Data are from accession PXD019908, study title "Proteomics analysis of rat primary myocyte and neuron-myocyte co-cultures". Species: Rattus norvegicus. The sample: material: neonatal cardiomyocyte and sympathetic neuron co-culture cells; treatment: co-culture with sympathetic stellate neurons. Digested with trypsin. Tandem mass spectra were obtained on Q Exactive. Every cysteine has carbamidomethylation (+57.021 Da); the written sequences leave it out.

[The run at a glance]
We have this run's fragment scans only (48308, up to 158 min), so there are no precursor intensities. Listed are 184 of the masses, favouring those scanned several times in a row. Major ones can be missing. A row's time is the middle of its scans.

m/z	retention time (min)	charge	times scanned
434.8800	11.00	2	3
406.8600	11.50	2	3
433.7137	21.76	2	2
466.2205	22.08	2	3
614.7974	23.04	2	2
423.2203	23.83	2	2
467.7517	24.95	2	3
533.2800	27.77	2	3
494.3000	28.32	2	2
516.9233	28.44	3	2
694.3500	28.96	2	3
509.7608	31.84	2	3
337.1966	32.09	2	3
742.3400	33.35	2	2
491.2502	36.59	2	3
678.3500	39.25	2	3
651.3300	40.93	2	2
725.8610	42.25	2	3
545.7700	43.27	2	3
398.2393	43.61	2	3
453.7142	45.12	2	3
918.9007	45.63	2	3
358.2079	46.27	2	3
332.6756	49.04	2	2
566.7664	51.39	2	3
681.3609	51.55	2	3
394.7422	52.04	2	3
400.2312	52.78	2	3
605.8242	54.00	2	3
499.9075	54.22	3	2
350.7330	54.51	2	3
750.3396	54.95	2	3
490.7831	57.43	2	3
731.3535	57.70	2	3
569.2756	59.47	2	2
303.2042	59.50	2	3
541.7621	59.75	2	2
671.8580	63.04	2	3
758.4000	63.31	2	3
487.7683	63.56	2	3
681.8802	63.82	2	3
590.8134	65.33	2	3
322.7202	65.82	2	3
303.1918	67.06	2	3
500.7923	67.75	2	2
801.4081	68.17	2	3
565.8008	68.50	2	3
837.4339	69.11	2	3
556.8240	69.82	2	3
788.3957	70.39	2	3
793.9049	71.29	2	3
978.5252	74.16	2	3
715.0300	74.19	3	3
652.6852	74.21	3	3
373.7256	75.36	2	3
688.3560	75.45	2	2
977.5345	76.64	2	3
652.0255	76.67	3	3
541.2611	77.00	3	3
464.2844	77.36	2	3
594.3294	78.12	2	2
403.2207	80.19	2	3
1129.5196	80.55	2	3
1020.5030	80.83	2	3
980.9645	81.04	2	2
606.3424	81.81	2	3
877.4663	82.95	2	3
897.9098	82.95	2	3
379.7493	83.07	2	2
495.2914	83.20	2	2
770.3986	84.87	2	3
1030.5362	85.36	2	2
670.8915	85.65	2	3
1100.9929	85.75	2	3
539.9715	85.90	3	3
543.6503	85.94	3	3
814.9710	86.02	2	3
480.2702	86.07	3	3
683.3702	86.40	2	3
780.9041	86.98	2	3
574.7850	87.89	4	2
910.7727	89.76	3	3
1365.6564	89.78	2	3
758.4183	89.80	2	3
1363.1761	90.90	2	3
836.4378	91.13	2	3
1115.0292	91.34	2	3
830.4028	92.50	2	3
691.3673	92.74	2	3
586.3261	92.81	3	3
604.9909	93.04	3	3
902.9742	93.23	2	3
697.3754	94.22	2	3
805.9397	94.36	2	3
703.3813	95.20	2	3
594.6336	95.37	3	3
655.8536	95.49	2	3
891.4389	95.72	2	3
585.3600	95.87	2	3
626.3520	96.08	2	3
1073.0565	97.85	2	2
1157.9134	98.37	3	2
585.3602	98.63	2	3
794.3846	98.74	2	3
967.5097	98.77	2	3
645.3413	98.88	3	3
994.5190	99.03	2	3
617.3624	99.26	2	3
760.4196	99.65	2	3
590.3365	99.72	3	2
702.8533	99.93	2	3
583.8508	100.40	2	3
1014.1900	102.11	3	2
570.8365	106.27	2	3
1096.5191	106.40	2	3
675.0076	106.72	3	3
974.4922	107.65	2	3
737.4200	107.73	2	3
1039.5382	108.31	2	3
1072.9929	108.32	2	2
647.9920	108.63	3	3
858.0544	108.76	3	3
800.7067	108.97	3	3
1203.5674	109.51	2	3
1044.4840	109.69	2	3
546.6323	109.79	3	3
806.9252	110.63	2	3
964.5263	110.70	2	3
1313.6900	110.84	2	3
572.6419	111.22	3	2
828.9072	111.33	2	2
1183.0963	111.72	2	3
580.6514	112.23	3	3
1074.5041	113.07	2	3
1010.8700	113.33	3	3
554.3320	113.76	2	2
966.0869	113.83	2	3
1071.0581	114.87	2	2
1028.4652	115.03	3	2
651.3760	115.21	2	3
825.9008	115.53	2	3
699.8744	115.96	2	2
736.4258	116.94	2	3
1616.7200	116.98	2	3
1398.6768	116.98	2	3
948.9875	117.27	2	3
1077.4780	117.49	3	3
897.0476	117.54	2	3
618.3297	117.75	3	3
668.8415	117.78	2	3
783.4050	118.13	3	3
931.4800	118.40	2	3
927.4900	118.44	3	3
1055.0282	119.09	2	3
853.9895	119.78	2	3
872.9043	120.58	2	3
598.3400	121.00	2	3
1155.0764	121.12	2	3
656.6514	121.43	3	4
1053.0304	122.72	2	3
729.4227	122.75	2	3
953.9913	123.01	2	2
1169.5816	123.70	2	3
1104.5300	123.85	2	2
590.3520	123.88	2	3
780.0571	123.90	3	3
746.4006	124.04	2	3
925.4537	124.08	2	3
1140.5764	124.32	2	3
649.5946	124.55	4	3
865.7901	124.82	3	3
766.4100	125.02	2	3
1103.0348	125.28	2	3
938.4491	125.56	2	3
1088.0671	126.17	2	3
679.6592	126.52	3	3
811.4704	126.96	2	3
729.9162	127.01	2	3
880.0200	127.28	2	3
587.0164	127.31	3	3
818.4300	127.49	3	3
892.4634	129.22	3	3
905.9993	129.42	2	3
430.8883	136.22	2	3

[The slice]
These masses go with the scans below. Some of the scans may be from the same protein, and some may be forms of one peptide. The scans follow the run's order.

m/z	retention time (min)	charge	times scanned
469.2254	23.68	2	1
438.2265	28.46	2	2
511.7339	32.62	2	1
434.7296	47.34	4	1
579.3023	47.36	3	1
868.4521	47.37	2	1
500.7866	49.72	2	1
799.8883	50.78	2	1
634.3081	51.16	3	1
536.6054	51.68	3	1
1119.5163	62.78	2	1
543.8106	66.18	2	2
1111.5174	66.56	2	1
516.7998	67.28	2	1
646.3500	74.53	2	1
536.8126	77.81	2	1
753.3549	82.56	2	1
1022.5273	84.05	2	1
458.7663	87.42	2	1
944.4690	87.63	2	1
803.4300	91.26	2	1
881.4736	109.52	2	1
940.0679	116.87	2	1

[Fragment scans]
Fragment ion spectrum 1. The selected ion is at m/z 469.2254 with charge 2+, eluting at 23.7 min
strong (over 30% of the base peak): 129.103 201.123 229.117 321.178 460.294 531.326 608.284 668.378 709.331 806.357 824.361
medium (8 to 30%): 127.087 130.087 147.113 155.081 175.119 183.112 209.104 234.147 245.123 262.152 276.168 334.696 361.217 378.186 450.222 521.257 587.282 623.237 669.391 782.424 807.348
Peak identities: 147.113 y1; 234.147 y2; 321.178 y3; 450.222 y4; 521.257 y5; 608.284 y6; 709.331 y7; 824.361 y8; 229.117 b2; 129.103 y1-H2O; 130.087 y1-NH3; 806.357 y8-H2O; 807.348 y8-NH3; 201.123 a2
Peptide: IDTSAESSK (confidence 0.99)

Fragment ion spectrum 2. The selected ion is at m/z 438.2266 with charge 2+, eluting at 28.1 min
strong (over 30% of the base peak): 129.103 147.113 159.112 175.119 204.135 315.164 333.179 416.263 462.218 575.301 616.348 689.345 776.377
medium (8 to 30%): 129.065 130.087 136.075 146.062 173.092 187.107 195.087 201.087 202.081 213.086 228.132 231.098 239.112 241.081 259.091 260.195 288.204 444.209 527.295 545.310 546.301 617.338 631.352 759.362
Peak identities: 147.113 y1; 204.135 y2; 333.179 y3; 462.218 y4; 575.301 y5; 689.345 y6; 776.377 y7; 187.107 b2; 129.103 y1-H2O; 130.087 y1-NH3; 315.164 y3-H2O; 444.209 y4-H2O; 159.112 a2; 202.081 int SN; 228.132 int NL; 231.098 int EE-CO; 241.081 int EE-H2O; 259.091 int EE
Peptide: VSNLEEGK (confidence 0.99)

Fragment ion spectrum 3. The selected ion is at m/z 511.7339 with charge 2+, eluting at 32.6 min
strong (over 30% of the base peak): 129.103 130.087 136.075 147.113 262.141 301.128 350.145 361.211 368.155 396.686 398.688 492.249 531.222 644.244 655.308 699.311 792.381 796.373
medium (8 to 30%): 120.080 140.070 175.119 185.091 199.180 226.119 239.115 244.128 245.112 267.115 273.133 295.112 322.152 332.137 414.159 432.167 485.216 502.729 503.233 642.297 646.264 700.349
Peak identities: 147.113 y1; 262.141 y2; 361.211 y3; 492.249 y4; 655.308 y5; 792.381 y6; 396.686 y6^2+; 368.155 b3; 531.222 b4; 129.103 y1-H2O; 130.087 y1-NH3; 244.128 y2-H2O; 245.112 y2-NH3; 350.145 b3-H2O; 644.244 b5-H2O; 502.729 precursor-H2O^2+; 239.115 int TH; 267.115 int YM-CO; 273.133 int HY-CO; 295.112 int YM; 301.128 int HY; 136.075 imm(Y); 503.233 precursor-H2O^2+ M+1
Peptide: ETHYMVDK (confidence 0.99)

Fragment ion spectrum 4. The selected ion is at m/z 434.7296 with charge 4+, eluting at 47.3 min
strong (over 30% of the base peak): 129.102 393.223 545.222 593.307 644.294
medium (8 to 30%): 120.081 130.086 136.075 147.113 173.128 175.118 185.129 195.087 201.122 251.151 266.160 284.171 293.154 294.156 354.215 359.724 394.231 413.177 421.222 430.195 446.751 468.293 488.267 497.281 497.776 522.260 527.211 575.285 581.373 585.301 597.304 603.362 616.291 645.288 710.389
Peak identities: 147.113 y1; 284.171 y2; 468.293 y4; 581.373 y5; 359.724 y6^2+; 446.751 y8^2+; 497.281 y9^2+; 430.195 b4; 545.222 b5; 644.294 b6; 129.102 y1-H2O; 130.086 y1-NH3; 266.160 y2-H2O; 394.231 y7-H2O^2+; 488.267 y9-H2O^2+; 527.211 b5-H2O; 616.291 a6; 413.177 int TSSH
Peptide: KGEDDVVTSSHLAIHK (confidence 0.99)

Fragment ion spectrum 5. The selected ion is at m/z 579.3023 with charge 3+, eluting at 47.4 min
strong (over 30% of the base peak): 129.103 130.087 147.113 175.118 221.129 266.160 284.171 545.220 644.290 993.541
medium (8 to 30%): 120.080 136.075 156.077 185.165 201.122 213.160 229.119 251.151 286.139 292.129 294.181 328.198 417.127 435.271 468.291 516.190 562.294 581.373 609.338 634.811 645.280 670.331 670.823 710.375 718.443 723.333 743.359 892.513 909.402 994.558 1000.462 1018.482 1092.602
The same neutral mass as scan 4, in a different charge state and at about the same time. Shared peaks include that scan's b5, b6, y1, y2, y4 and y5.
Peak identities: 147.113 y1; 284.171 y2; 468.291 y4; 581.373 y5; 718.443 y6; 892.513 y8; 993.541 y9; 1092.602 y10; 545.220 b5; 644.290 b6; 743.359 b7; 1018.482 b10; 634.811 b12^2+; 670.331 b13^2+; 129.103 y1-H2O; 130.087 y1-NH3; 266.160 y2-H2O; 1000.462 b10-H2O; 201.122 int VT; 251.151 int HL; 417.127 int GEDD; 435.271 int HLAI
Peptide: KGEDDVVTSSHLAIHK (confidence 0.99)

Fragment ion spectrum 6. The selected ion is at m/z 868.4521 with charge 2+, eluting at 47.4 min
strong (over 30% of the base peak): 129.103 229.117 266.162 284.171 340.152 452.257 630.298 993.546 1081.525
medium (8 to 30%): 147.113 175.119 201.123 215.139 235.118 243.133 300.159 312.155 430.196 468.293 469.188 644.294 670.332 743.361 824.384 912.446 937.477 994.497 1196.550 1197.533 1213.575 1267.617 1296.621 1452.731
Same neutral mass as scan 4, in a different charge state and at about the same time. Shared peaks include that scan's b4, b6, y1, y2 and y4.
Peak identities: 147.113 y1; 284.171 y2; 468.293 y4; 993.546 y9; 430.196 b4; 644.294 b6; 743.361 b7; 670.332 b13^2+; 1452.731 b14; 129.103 y1-H2O; 266.162 y2-H2O
Peptide: KGEDDVVTSSHLAIHK (confidence 0.90)

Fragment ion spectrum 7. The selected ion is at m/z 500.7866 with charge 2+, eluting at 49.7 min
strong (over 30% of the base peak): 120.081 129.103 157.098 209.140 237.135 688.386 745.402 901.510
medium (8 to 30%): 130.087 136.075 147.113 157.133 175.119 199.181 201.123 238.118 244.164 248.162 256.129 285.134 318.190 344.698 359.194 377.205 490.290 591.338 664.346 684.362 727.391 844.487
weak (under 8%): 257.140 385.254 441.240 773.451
Peak identities: 147.113 y1; 248.162 y2; 377.205 y3; 490.290 y4; 591.338 y5; 688.386 y6; 344.698 y6^2+; 745.402 y7; 844.487 y8; 901.510 y9; 157.098 b2; 130.087 y1-NH3; 359.194 y3-H2O; 129.103 a2; 238.118 int GPT-H2O; 256.129 int GPT; 441.240 int PTIE
Peptide: VGVGPTIETK (confidence 0.99)

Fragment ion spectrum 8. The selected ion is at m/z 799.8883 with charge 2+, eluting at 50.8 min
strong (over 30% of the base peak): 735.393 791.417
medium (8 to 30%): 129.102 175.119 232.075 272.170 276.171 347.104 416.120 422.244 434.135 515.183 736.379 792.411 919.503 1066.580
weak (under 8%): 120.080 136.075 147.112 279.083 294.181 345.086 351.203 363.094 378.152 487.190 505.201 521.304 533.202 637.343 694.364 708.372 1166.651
Peak identities: 175.119 y1; 272.170 y2; 637.343 y6; 694.364 y7; 791.417 y8; 919.503 y9; 1066.580 y10; 232.075 b2; 347.104 b3; 434.135 b4; 533.202 b5; 416.120 b4-H2O; 276.171 int FK; 120.080 imm(F)
Peptide: ACDSVFKPGPPGNPR (confidence 0.99)

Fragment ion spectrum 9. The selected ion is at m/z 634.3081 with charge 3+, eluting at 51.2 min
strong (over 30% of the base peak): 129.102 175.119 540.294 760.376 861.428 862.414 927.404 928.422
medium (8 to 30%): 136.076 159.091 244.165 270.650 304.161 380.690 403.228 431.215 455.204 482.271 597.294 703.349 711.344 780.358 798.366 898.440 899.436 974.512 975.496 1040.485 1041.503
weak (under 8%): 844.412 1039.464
Peak identities: 175.119 y1; 304.161 y2; 403.228 y3; 540.294 y4; 270.650 y4^2+; 703.349 y5; 760.376 y6; 380.690 y6^2+; 861.428 y7; 431.215 y7^2+; 974.512 y8; 482.271 b4; 597.294 b5; 711.344 b7; 798.366 b8; 927.404 b9; 1040.485 b10; 780.358 b8-H2O; 455.204 b9-H2O^2+; 136.076 imm(Y)
Peptide: RPIDDGGSEITGYHVER (confidence 0.99)

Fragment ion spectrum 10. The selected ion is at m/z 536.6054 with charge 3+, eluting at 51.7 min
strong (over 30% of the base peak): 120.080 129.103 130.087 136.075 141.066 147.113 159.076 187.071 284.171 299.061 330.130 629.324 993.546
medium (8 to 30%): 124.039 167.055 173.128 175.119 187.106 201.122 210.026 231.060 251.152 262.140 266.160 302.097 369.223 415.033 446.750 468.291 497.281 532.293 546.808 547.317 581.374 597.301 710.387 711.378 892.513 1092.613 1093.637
Against scan 5, the neutral mass is about 128.09 Da lighter. The peaks in common include scan 5's y1, y2, y4, y5, y8, y9 and y10.
Peak identities: 147.113 y1; 284.171 y2; 468.291 y4; 581.374 y5; 892.513 y8; 446.750 y8^2+; 993.546 y9; 497.281 y9^2+; 1092.613 y10; 546.808 y10^2+; 711.378 y13^2+; 187.071 b2; 302.097 b3; 129.103 y1-H2O; 130.087 y1-NH3; 266.160 y2-H2O; 159.076 a2; 173.128 int VT-CO; 201.122 int VT; 231.060 int DD; 251.152 int HL; 330.130 int DDV
Peptide: GEDDVVTSSHLAIHK (confidence 0.99)

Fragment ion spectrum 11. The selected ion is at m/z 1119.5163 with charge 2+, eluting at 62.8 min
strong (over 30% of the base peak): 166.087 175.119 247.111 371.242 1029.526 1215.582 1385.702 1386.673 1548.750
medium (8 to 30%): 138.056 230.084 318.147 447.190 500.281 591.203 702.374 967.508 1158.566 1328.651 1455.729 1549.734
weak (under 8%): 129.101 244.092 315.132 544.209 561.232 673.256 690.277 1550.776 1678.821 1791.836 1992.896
Peak identities: 175.119 y1; 371.242 y3; 500.281 y4; 702.374 y6; 1029.526 y9; 1158.566 y10; 1215.582 y11; 1328.651 y12; 1385.702 y13; 1548.750 y14; 1791.836 y16; 247.111 b2; 318.147 b3; 447.190 b4; 561.232 b5; 690.277 b6; 544.209 b5-NH3; 673.256 b6-NH3; 244.092 int EN; 315.132 int AEN
Peptide: VM(+15.99)AENEYGIGEPTETTEPVR (confidence 0.99)

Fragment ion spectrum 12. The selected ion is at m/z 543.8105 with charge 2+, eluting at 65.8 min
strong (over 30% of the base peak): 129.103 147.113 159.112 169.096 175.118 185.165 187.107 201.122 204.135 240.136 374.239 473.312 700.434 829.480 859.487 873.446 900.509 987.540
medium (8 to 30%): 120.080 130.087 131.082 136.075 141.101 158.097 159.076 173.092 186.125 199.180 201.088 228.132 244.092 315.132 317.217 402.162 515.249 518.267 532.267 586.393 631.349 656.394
Peak identities: 147.113 y1; 204.135 y2; 317.217 y3; 374.239 y4; 473.312 y5; 586.393 y6; 700.434 y7; 829.480 y8; 900.509 y9; 987.540 y10; 187.107 b2; 129.103 y1-H2O; 130.087 y1-NH3; 186.125 y2-H2O; 169.096 b2-H2O; 240.136 b3-H2O; 159.112 a2; 131.082 int SA-CO; 159.076 int SA; 173.092 int AE-CO; 201.088 int AE; 228.132 int NI; 244.092 int EN; 315.132 int AEN; 402.162 int SAEN
Peptide: VSAENIVGIGK (confidence 0.99)

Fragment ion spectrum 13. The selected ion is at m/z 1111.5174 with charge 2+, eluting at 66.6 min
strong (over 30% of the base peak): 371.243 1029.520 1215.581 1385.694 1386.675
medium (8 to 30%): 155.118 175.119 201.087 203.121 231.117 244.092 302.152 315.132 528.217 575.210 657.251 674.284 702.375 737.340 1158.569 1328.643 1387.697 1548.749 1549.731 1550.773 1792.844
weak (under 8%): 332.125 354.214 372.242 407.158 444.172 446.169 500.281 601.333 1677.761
Compared with scan 11, the neutral mass is about 16.00 Da lighter. Recurring here: that scan's y4, y6, y9, y10, y11, y12, y13 and y14. Moved by the same mass: scan 11's b2 to 231.117, b3 to 302.152, b6 to 674.284.
Peak identities: 175.119 y1; 371.243 y3; 500.281 y4; 601.333 y5; 702.375 y6; 1029.520 y9; 1158.569 y10; 1215.581 y11; 1328.643 y12; 1385.694 y13; 1548.749 y14; 231.117 b2; 302.152 b3; 674.284 b6; 354.214 y3-NH3; 528.217 b5-NH3; 657.251 b6-NH3; 203.121 a2; 201.087 int AE; 244.092 int EN; 315.132 int AEN; 332.125 int MAE; 407.158 int NEY; 444.172 int AENE; 446.169 int MAEN
Peptide: VMAENEYGIGEPTETTEPVR (confidence 0.99)

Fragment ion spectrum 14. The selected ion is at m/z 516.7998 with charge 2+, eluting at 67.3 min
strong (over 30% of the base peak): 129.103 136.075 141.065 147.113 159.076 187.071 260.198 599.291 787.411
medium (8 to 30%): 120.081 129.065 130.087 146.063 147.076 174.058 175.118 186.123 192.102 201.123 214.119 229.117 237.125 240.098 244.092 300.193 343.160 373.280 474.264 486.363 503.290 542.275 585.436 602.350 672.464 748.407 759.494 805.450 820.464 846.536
Peak identities: 147.113 y1; 260.198 y2; 373.280 y3; 486.363 y4; 585.436 y5; 672.464 y6; 759.494 y7; 846.536 y8; 187.071 b2; 129.103 y1-H2O; 130.087 y1-NH3; 159.076 a2; 300.193 int SVL
Peptide: ADSSSVLIIK (confidence 0.99)

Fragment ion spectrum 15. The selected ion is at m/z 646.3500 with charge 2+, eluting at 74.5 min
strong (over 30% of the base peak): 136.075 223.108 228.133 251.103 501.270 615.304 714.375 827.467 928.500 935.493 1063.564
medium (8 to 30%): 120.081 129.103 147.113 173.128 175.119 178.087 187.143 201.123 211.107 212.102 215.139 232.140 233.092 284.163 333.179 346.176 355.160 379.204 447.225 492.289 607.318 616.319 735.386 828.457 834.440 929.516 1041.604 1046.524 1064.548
Peak identities: 147.113 y1; 333.179 y3; 501.270 y5; 615.304 y6; 714.375 y7; 827.467 y8; 928.500 y9; 1041.604 y10; 251.103 b2; 129.103 y1-H2O; 233.092 b2-H2O; 346.176 b3-H2O; 447.225 b4-H2O; 223.108 a2; 173.128 int SL-CO; 187.143 int LT-CO; 201.123 int SL; 212.102 int NP; 215.139 int LT; 355.160 int PAGE; 136.075 imm(Y)
Peptide: YSLTLVNPAGEK (confidence 0.99)

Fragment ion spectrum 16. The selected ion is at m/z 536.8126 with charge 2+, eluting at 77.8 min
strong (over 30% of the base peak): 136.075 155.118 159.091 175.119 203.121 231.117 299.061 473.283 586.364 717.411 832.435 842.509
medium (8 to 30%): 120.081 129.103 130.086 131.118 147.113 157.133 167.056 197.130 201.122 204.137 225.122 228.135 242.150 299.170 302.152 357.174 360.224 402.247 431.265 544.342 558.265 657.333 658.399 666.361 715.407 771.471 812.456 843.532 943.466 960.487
Peak identities: 147.113 y1; 204.137 y2; 360.224 y4; 431.265 y5; 544.342 y6; 658.399 y7; 771.471 y8; 842.509 y9; 231.117 b2; 302.152 b3; 129.103 y1-H2O; 130.086 y1-NH3; 203.121 a2; 228.135 int AGV; 242.150 int LAG; 299.170 int AIN
Peptide: VMAINLAGVGK (confidence 0.99)

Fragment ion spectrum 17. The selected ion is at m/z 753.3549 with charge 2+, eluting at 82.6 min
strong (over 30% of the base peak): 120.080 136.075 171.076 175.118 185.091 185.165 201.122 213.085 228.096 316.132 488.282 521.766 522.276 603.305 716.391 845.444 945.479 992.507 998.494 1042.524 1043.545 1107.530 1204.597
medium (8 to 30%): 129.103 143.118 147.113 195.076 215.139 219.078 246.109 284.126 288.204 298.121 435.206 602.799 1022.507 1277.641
Peak identities: 175.118 y1; 288.204 y2; 488.282 y4; 603.305 y5; 716.391 y6; 845.444 y7; 992.507 y8; 1107.530 y9; 1204.597 y10; 602.799 y10^2+; 213.085 b2-H2O; 284.126 b3-H2O; 120.080 imm(F)
Peptide: ETAPDFELDAELR (confidence 0.99)

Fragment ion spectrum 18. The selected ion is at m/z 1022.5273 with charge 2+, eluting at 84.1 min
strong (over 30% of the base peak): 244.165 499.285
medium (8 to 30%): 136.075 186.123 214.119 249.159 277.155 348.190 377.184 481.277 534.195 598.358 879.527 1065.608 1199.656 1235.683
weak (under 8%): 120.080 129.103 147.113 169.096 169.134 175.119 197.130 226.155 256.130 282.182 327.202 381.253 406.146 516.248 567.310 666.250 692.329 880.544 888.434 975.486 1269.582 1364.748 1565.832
Peak identities: 147.113 y1; 244.165 y2; 499.285 y5; 598.358 y6; 879.527 y9; 1065.608 y11; 1235.683 y13; 1364.748 y14; 1565.832 y16; 277.155 b2; 348.190 b3; 129.103 y1-H2O; 226.155 y2-H2O; 327.202 y3-H2O; 481.277 y5-H2O; 249.159 a2; 169.096 int PA; 169.134 int VP-CO; 197.130 int VP; 256.130 int PGT; 282.182 int PAL; 381.253 int PALV; 136.075 imm(Y)
Peptide: IYAMNSEGLGEPALVPGTPK (confidence 0.99)

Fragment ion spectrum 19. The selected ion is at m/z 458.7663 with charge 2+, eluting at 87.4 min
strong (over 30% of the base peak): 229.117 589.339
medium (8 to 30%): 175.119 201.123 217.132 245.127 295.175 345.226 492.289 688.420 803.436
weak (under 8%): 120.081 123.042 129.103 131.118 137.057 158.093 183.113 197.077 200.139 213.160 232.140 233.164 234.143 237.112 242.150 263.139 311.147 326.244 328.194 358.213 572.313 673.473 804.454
Peak identities: 175.119 y1; 232.140 y2; 345.226 y3; 492.289 y4; 589.339 y5; 295.175 y5^2+; 688.420 y6; 803.436 y7; 229.117 b2; 572.313 b5; 158.093 y1-NH3; 328.194 y3-NH3; 201.123 a2; 217.132 int PF-CO; 245.127 int PF; 358.213 int PFI; 120.081 imm(F)
Peptide: IDVPFIGR (confidence 0.99)

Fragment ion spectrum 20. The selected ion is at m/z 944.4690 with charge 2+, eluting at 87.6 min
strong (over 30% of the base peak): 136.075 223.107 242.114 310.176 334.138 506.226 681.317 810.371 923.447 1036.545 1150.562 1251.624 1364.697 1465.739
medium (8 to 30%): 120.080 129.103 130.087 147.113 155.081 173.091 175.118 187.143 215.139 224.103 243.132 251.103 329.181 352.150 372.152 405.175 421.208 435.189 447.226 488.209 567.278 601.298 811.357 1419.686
Peak identities: 147.113 y1; 310.176 y2; 567.278 y4; 681.317 y5; 810.371 y6; 923.447 y7; 1036.545 y8; 1150.562 y9; 1251.624 y10; 1364.697 y11; 1465.739 y12; 173.091 b2; 129.103 y1-H2O; 130.087 y1-NH3; 421.208 y3-H2O; 155.081 b2-H2O; 242.114 b3-H2O; 405.175 b4-H2O; 506.226 b5-H2O; 187.143 int TI-CO; 215.139 int TI; 223.107 int SY-CO; 243.132 int IE; 251.103 int SY; 329.181 int ITN; 334.138 int TSY-H2O; 352.150 int TSY; 372.152 int ENQ; 136.075 imm(Y)
Peptide: ATSYTITNLIENQEYK (confidence 0.99)

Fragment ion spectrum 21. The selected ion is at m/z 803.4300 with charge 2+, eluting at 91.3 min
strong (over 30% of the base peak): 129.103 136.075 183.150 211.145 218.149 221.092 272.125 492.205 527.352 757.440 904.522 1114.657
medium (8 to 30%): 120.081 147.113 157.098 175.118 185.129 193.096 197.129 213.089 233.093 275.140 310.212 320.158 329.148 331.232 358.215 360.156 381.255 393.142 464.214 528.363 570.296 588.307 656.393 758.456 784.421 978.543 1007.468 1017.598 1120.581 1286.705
Peak identities: 147.113 y1; 218.149 y2; 331.232 y3; 527.352 y5; 656.393 y6; 757.440 y7; 904.522 y8; 1017.598 y9; 1114.657 y10; 1286.705 y12; 221.092 b2; 320.158 b3; 492.205 b5; 129.103 y1-H2O; 193.096 a2; 464.214 a5; 157.098 int GV; 183.150 int PI-CO; 185.129 int IA; 197.129 int PV; 211.145 int PI; 272.125 int VGD; 310.212 int PVI; 120.081 imm(F); 136.075 imm(Y)
Peptide: YGVGDPIFTEPVIAK (confidence 0.99)

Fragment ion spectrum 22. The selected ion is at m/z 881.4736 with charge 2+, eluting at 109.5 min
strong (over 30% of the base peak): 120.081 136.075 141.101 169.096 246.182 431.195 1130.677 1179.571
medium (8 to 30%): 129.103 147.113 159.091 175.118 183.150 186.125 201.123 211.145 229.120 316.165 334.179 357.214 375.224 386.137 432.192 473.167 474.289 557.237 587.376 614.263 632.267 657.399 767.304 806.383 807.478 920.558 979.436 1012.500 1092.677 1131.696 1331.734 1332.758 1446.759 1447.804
Peak identities: 147.113 y1; 246.182 y2; 375.224 y3; 474.289 y4; 587.376 y5; 920.558 y8; 1130.677 y10; 1331.734 y13; 1446.759 y14; 169.096 b2; 316.165 b3; 431.195 b4; 632.267 b7; 1012.500 b11; 129.103 y1-H2O; 357.214 y3-H2O; 614.263 b7-H2O; 141.101 a2; 183.150 int PI-CO; 201.123 int VE-CO; 211.145 int PI; 229.120 int VE; 657.399 int PIIGYL; 120.081 imm(F); 136.075 imm(Y)
Peptide: PAFDGGSPIIGYLVEVK (confidence 0.99)

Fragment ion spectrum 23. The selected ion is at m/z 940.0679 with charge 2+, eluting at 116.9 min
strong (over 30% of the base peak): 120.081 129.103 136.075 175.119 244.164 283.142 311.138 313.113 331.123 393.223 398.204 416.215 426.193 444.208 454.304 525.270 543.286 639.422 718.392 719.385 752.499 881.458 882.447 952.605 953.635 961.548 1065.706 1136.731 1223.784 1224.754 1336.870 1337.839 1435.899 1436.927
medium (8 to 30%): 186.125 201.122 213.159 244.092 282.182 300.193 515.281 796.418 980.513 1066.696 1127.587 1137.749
Peak identities: 244.164 y2; 454.304 y4; 639.422 y6; 752.499 y7; 952.605 y9; 1065.706 y10; 1136.731 y11; 1223.784 y12; 1336.870 y13; 1435.899 y14; 244.092 b3; 331.123 b4; 444.208 b5; 543.286 b6; 129.103 y1-H2O; 313.113 b4-H2O; 426.193 b5-H2O; 525.270 b6-H2O; 796.418 b9-H2O; 416.215 a5; 515.281 a6; 186.125 int GK; 201.122 int SI; 213.159 int IV; 282.182 int SIV-H2O; 300.193 int SIV
Peptide: AGDSIVLSAISILGKPLPK (confidence 0.99)

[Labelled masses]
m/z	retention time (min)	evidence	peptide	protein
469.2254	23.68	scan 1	IDTSAESSK	Ttn
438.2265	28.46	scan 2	VSNLEEGK	Ttn
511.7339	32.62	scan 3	ETHYMVDK	Ttn
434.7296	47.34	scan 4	KGEDDVVTSSHLAIHK	Ttn
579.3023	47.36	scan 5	KGEDDVVTSSHLAIHK	Ttn
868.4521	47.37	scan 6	KGEDDVVTSSHLAIHK	Ttn
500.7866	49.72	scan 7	VGVGPTIETK	Ttn
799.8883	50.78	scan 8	ACDSVFKPGPPGNPR	Ttn
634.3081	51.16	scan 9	RPIDDGGSEITGYHVER	Ttn
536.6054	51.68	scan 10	GEDDVVTSSHLAIHK	Ttn
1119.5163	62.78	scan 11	VM(+15.99)AENEYGIGEPTETTEPVR	Ttn
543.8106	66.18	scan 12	VSAENIVGIGK	Ttn
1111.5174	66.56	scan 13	VMAENEYGIGEPTETTEPVR	Ttn
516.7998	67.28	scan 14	ADSSSVLIIK	Ttn
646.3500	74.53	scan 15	YSLTLVNPAGEK	Ttn
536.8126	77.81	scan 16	VMAINLAGVGK	Ttn
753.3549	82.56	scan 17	ETAPDFELDAELR	Ttn
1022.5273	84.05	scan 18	IYAMNSEGLGEPALVPGTPK	Ttn
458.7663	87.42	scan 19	IDVPFIGR	Ttn
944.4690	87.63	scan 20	ATSYTITNLIENQEYK	Ttn
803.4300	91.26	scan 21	YGVGDPIFTEPVIAK	Ttn
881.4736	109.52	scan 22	PAFDGGSPIIGYLVEVK	Ttn
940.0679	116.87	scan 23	AGDSIVLSAISILGKPLPK	Ttn

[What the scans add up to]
- Scans 1, 2, 3, 4, 5, 6, 7, 8, 9, 10, 11, 12, 13, 14, 15, 16, 17, 18, 19, 20, 21, 22 and 23: 20 peptides of Titin (Ttn, A0A8I5ZUN3). These scans cover residues 18405-18414, 18482-18489, 18577-18585, 19001-19012, 19259-19284, 19793-19807, 19937-19953, 20172-20179, 20575-20585, 20717-20735, 20919-20935, 21096-21108, 21266-21285, 22074-22088, 22138-22153, 22156-22175, 22492-22499 and 22740-22750 of its 33800 residues.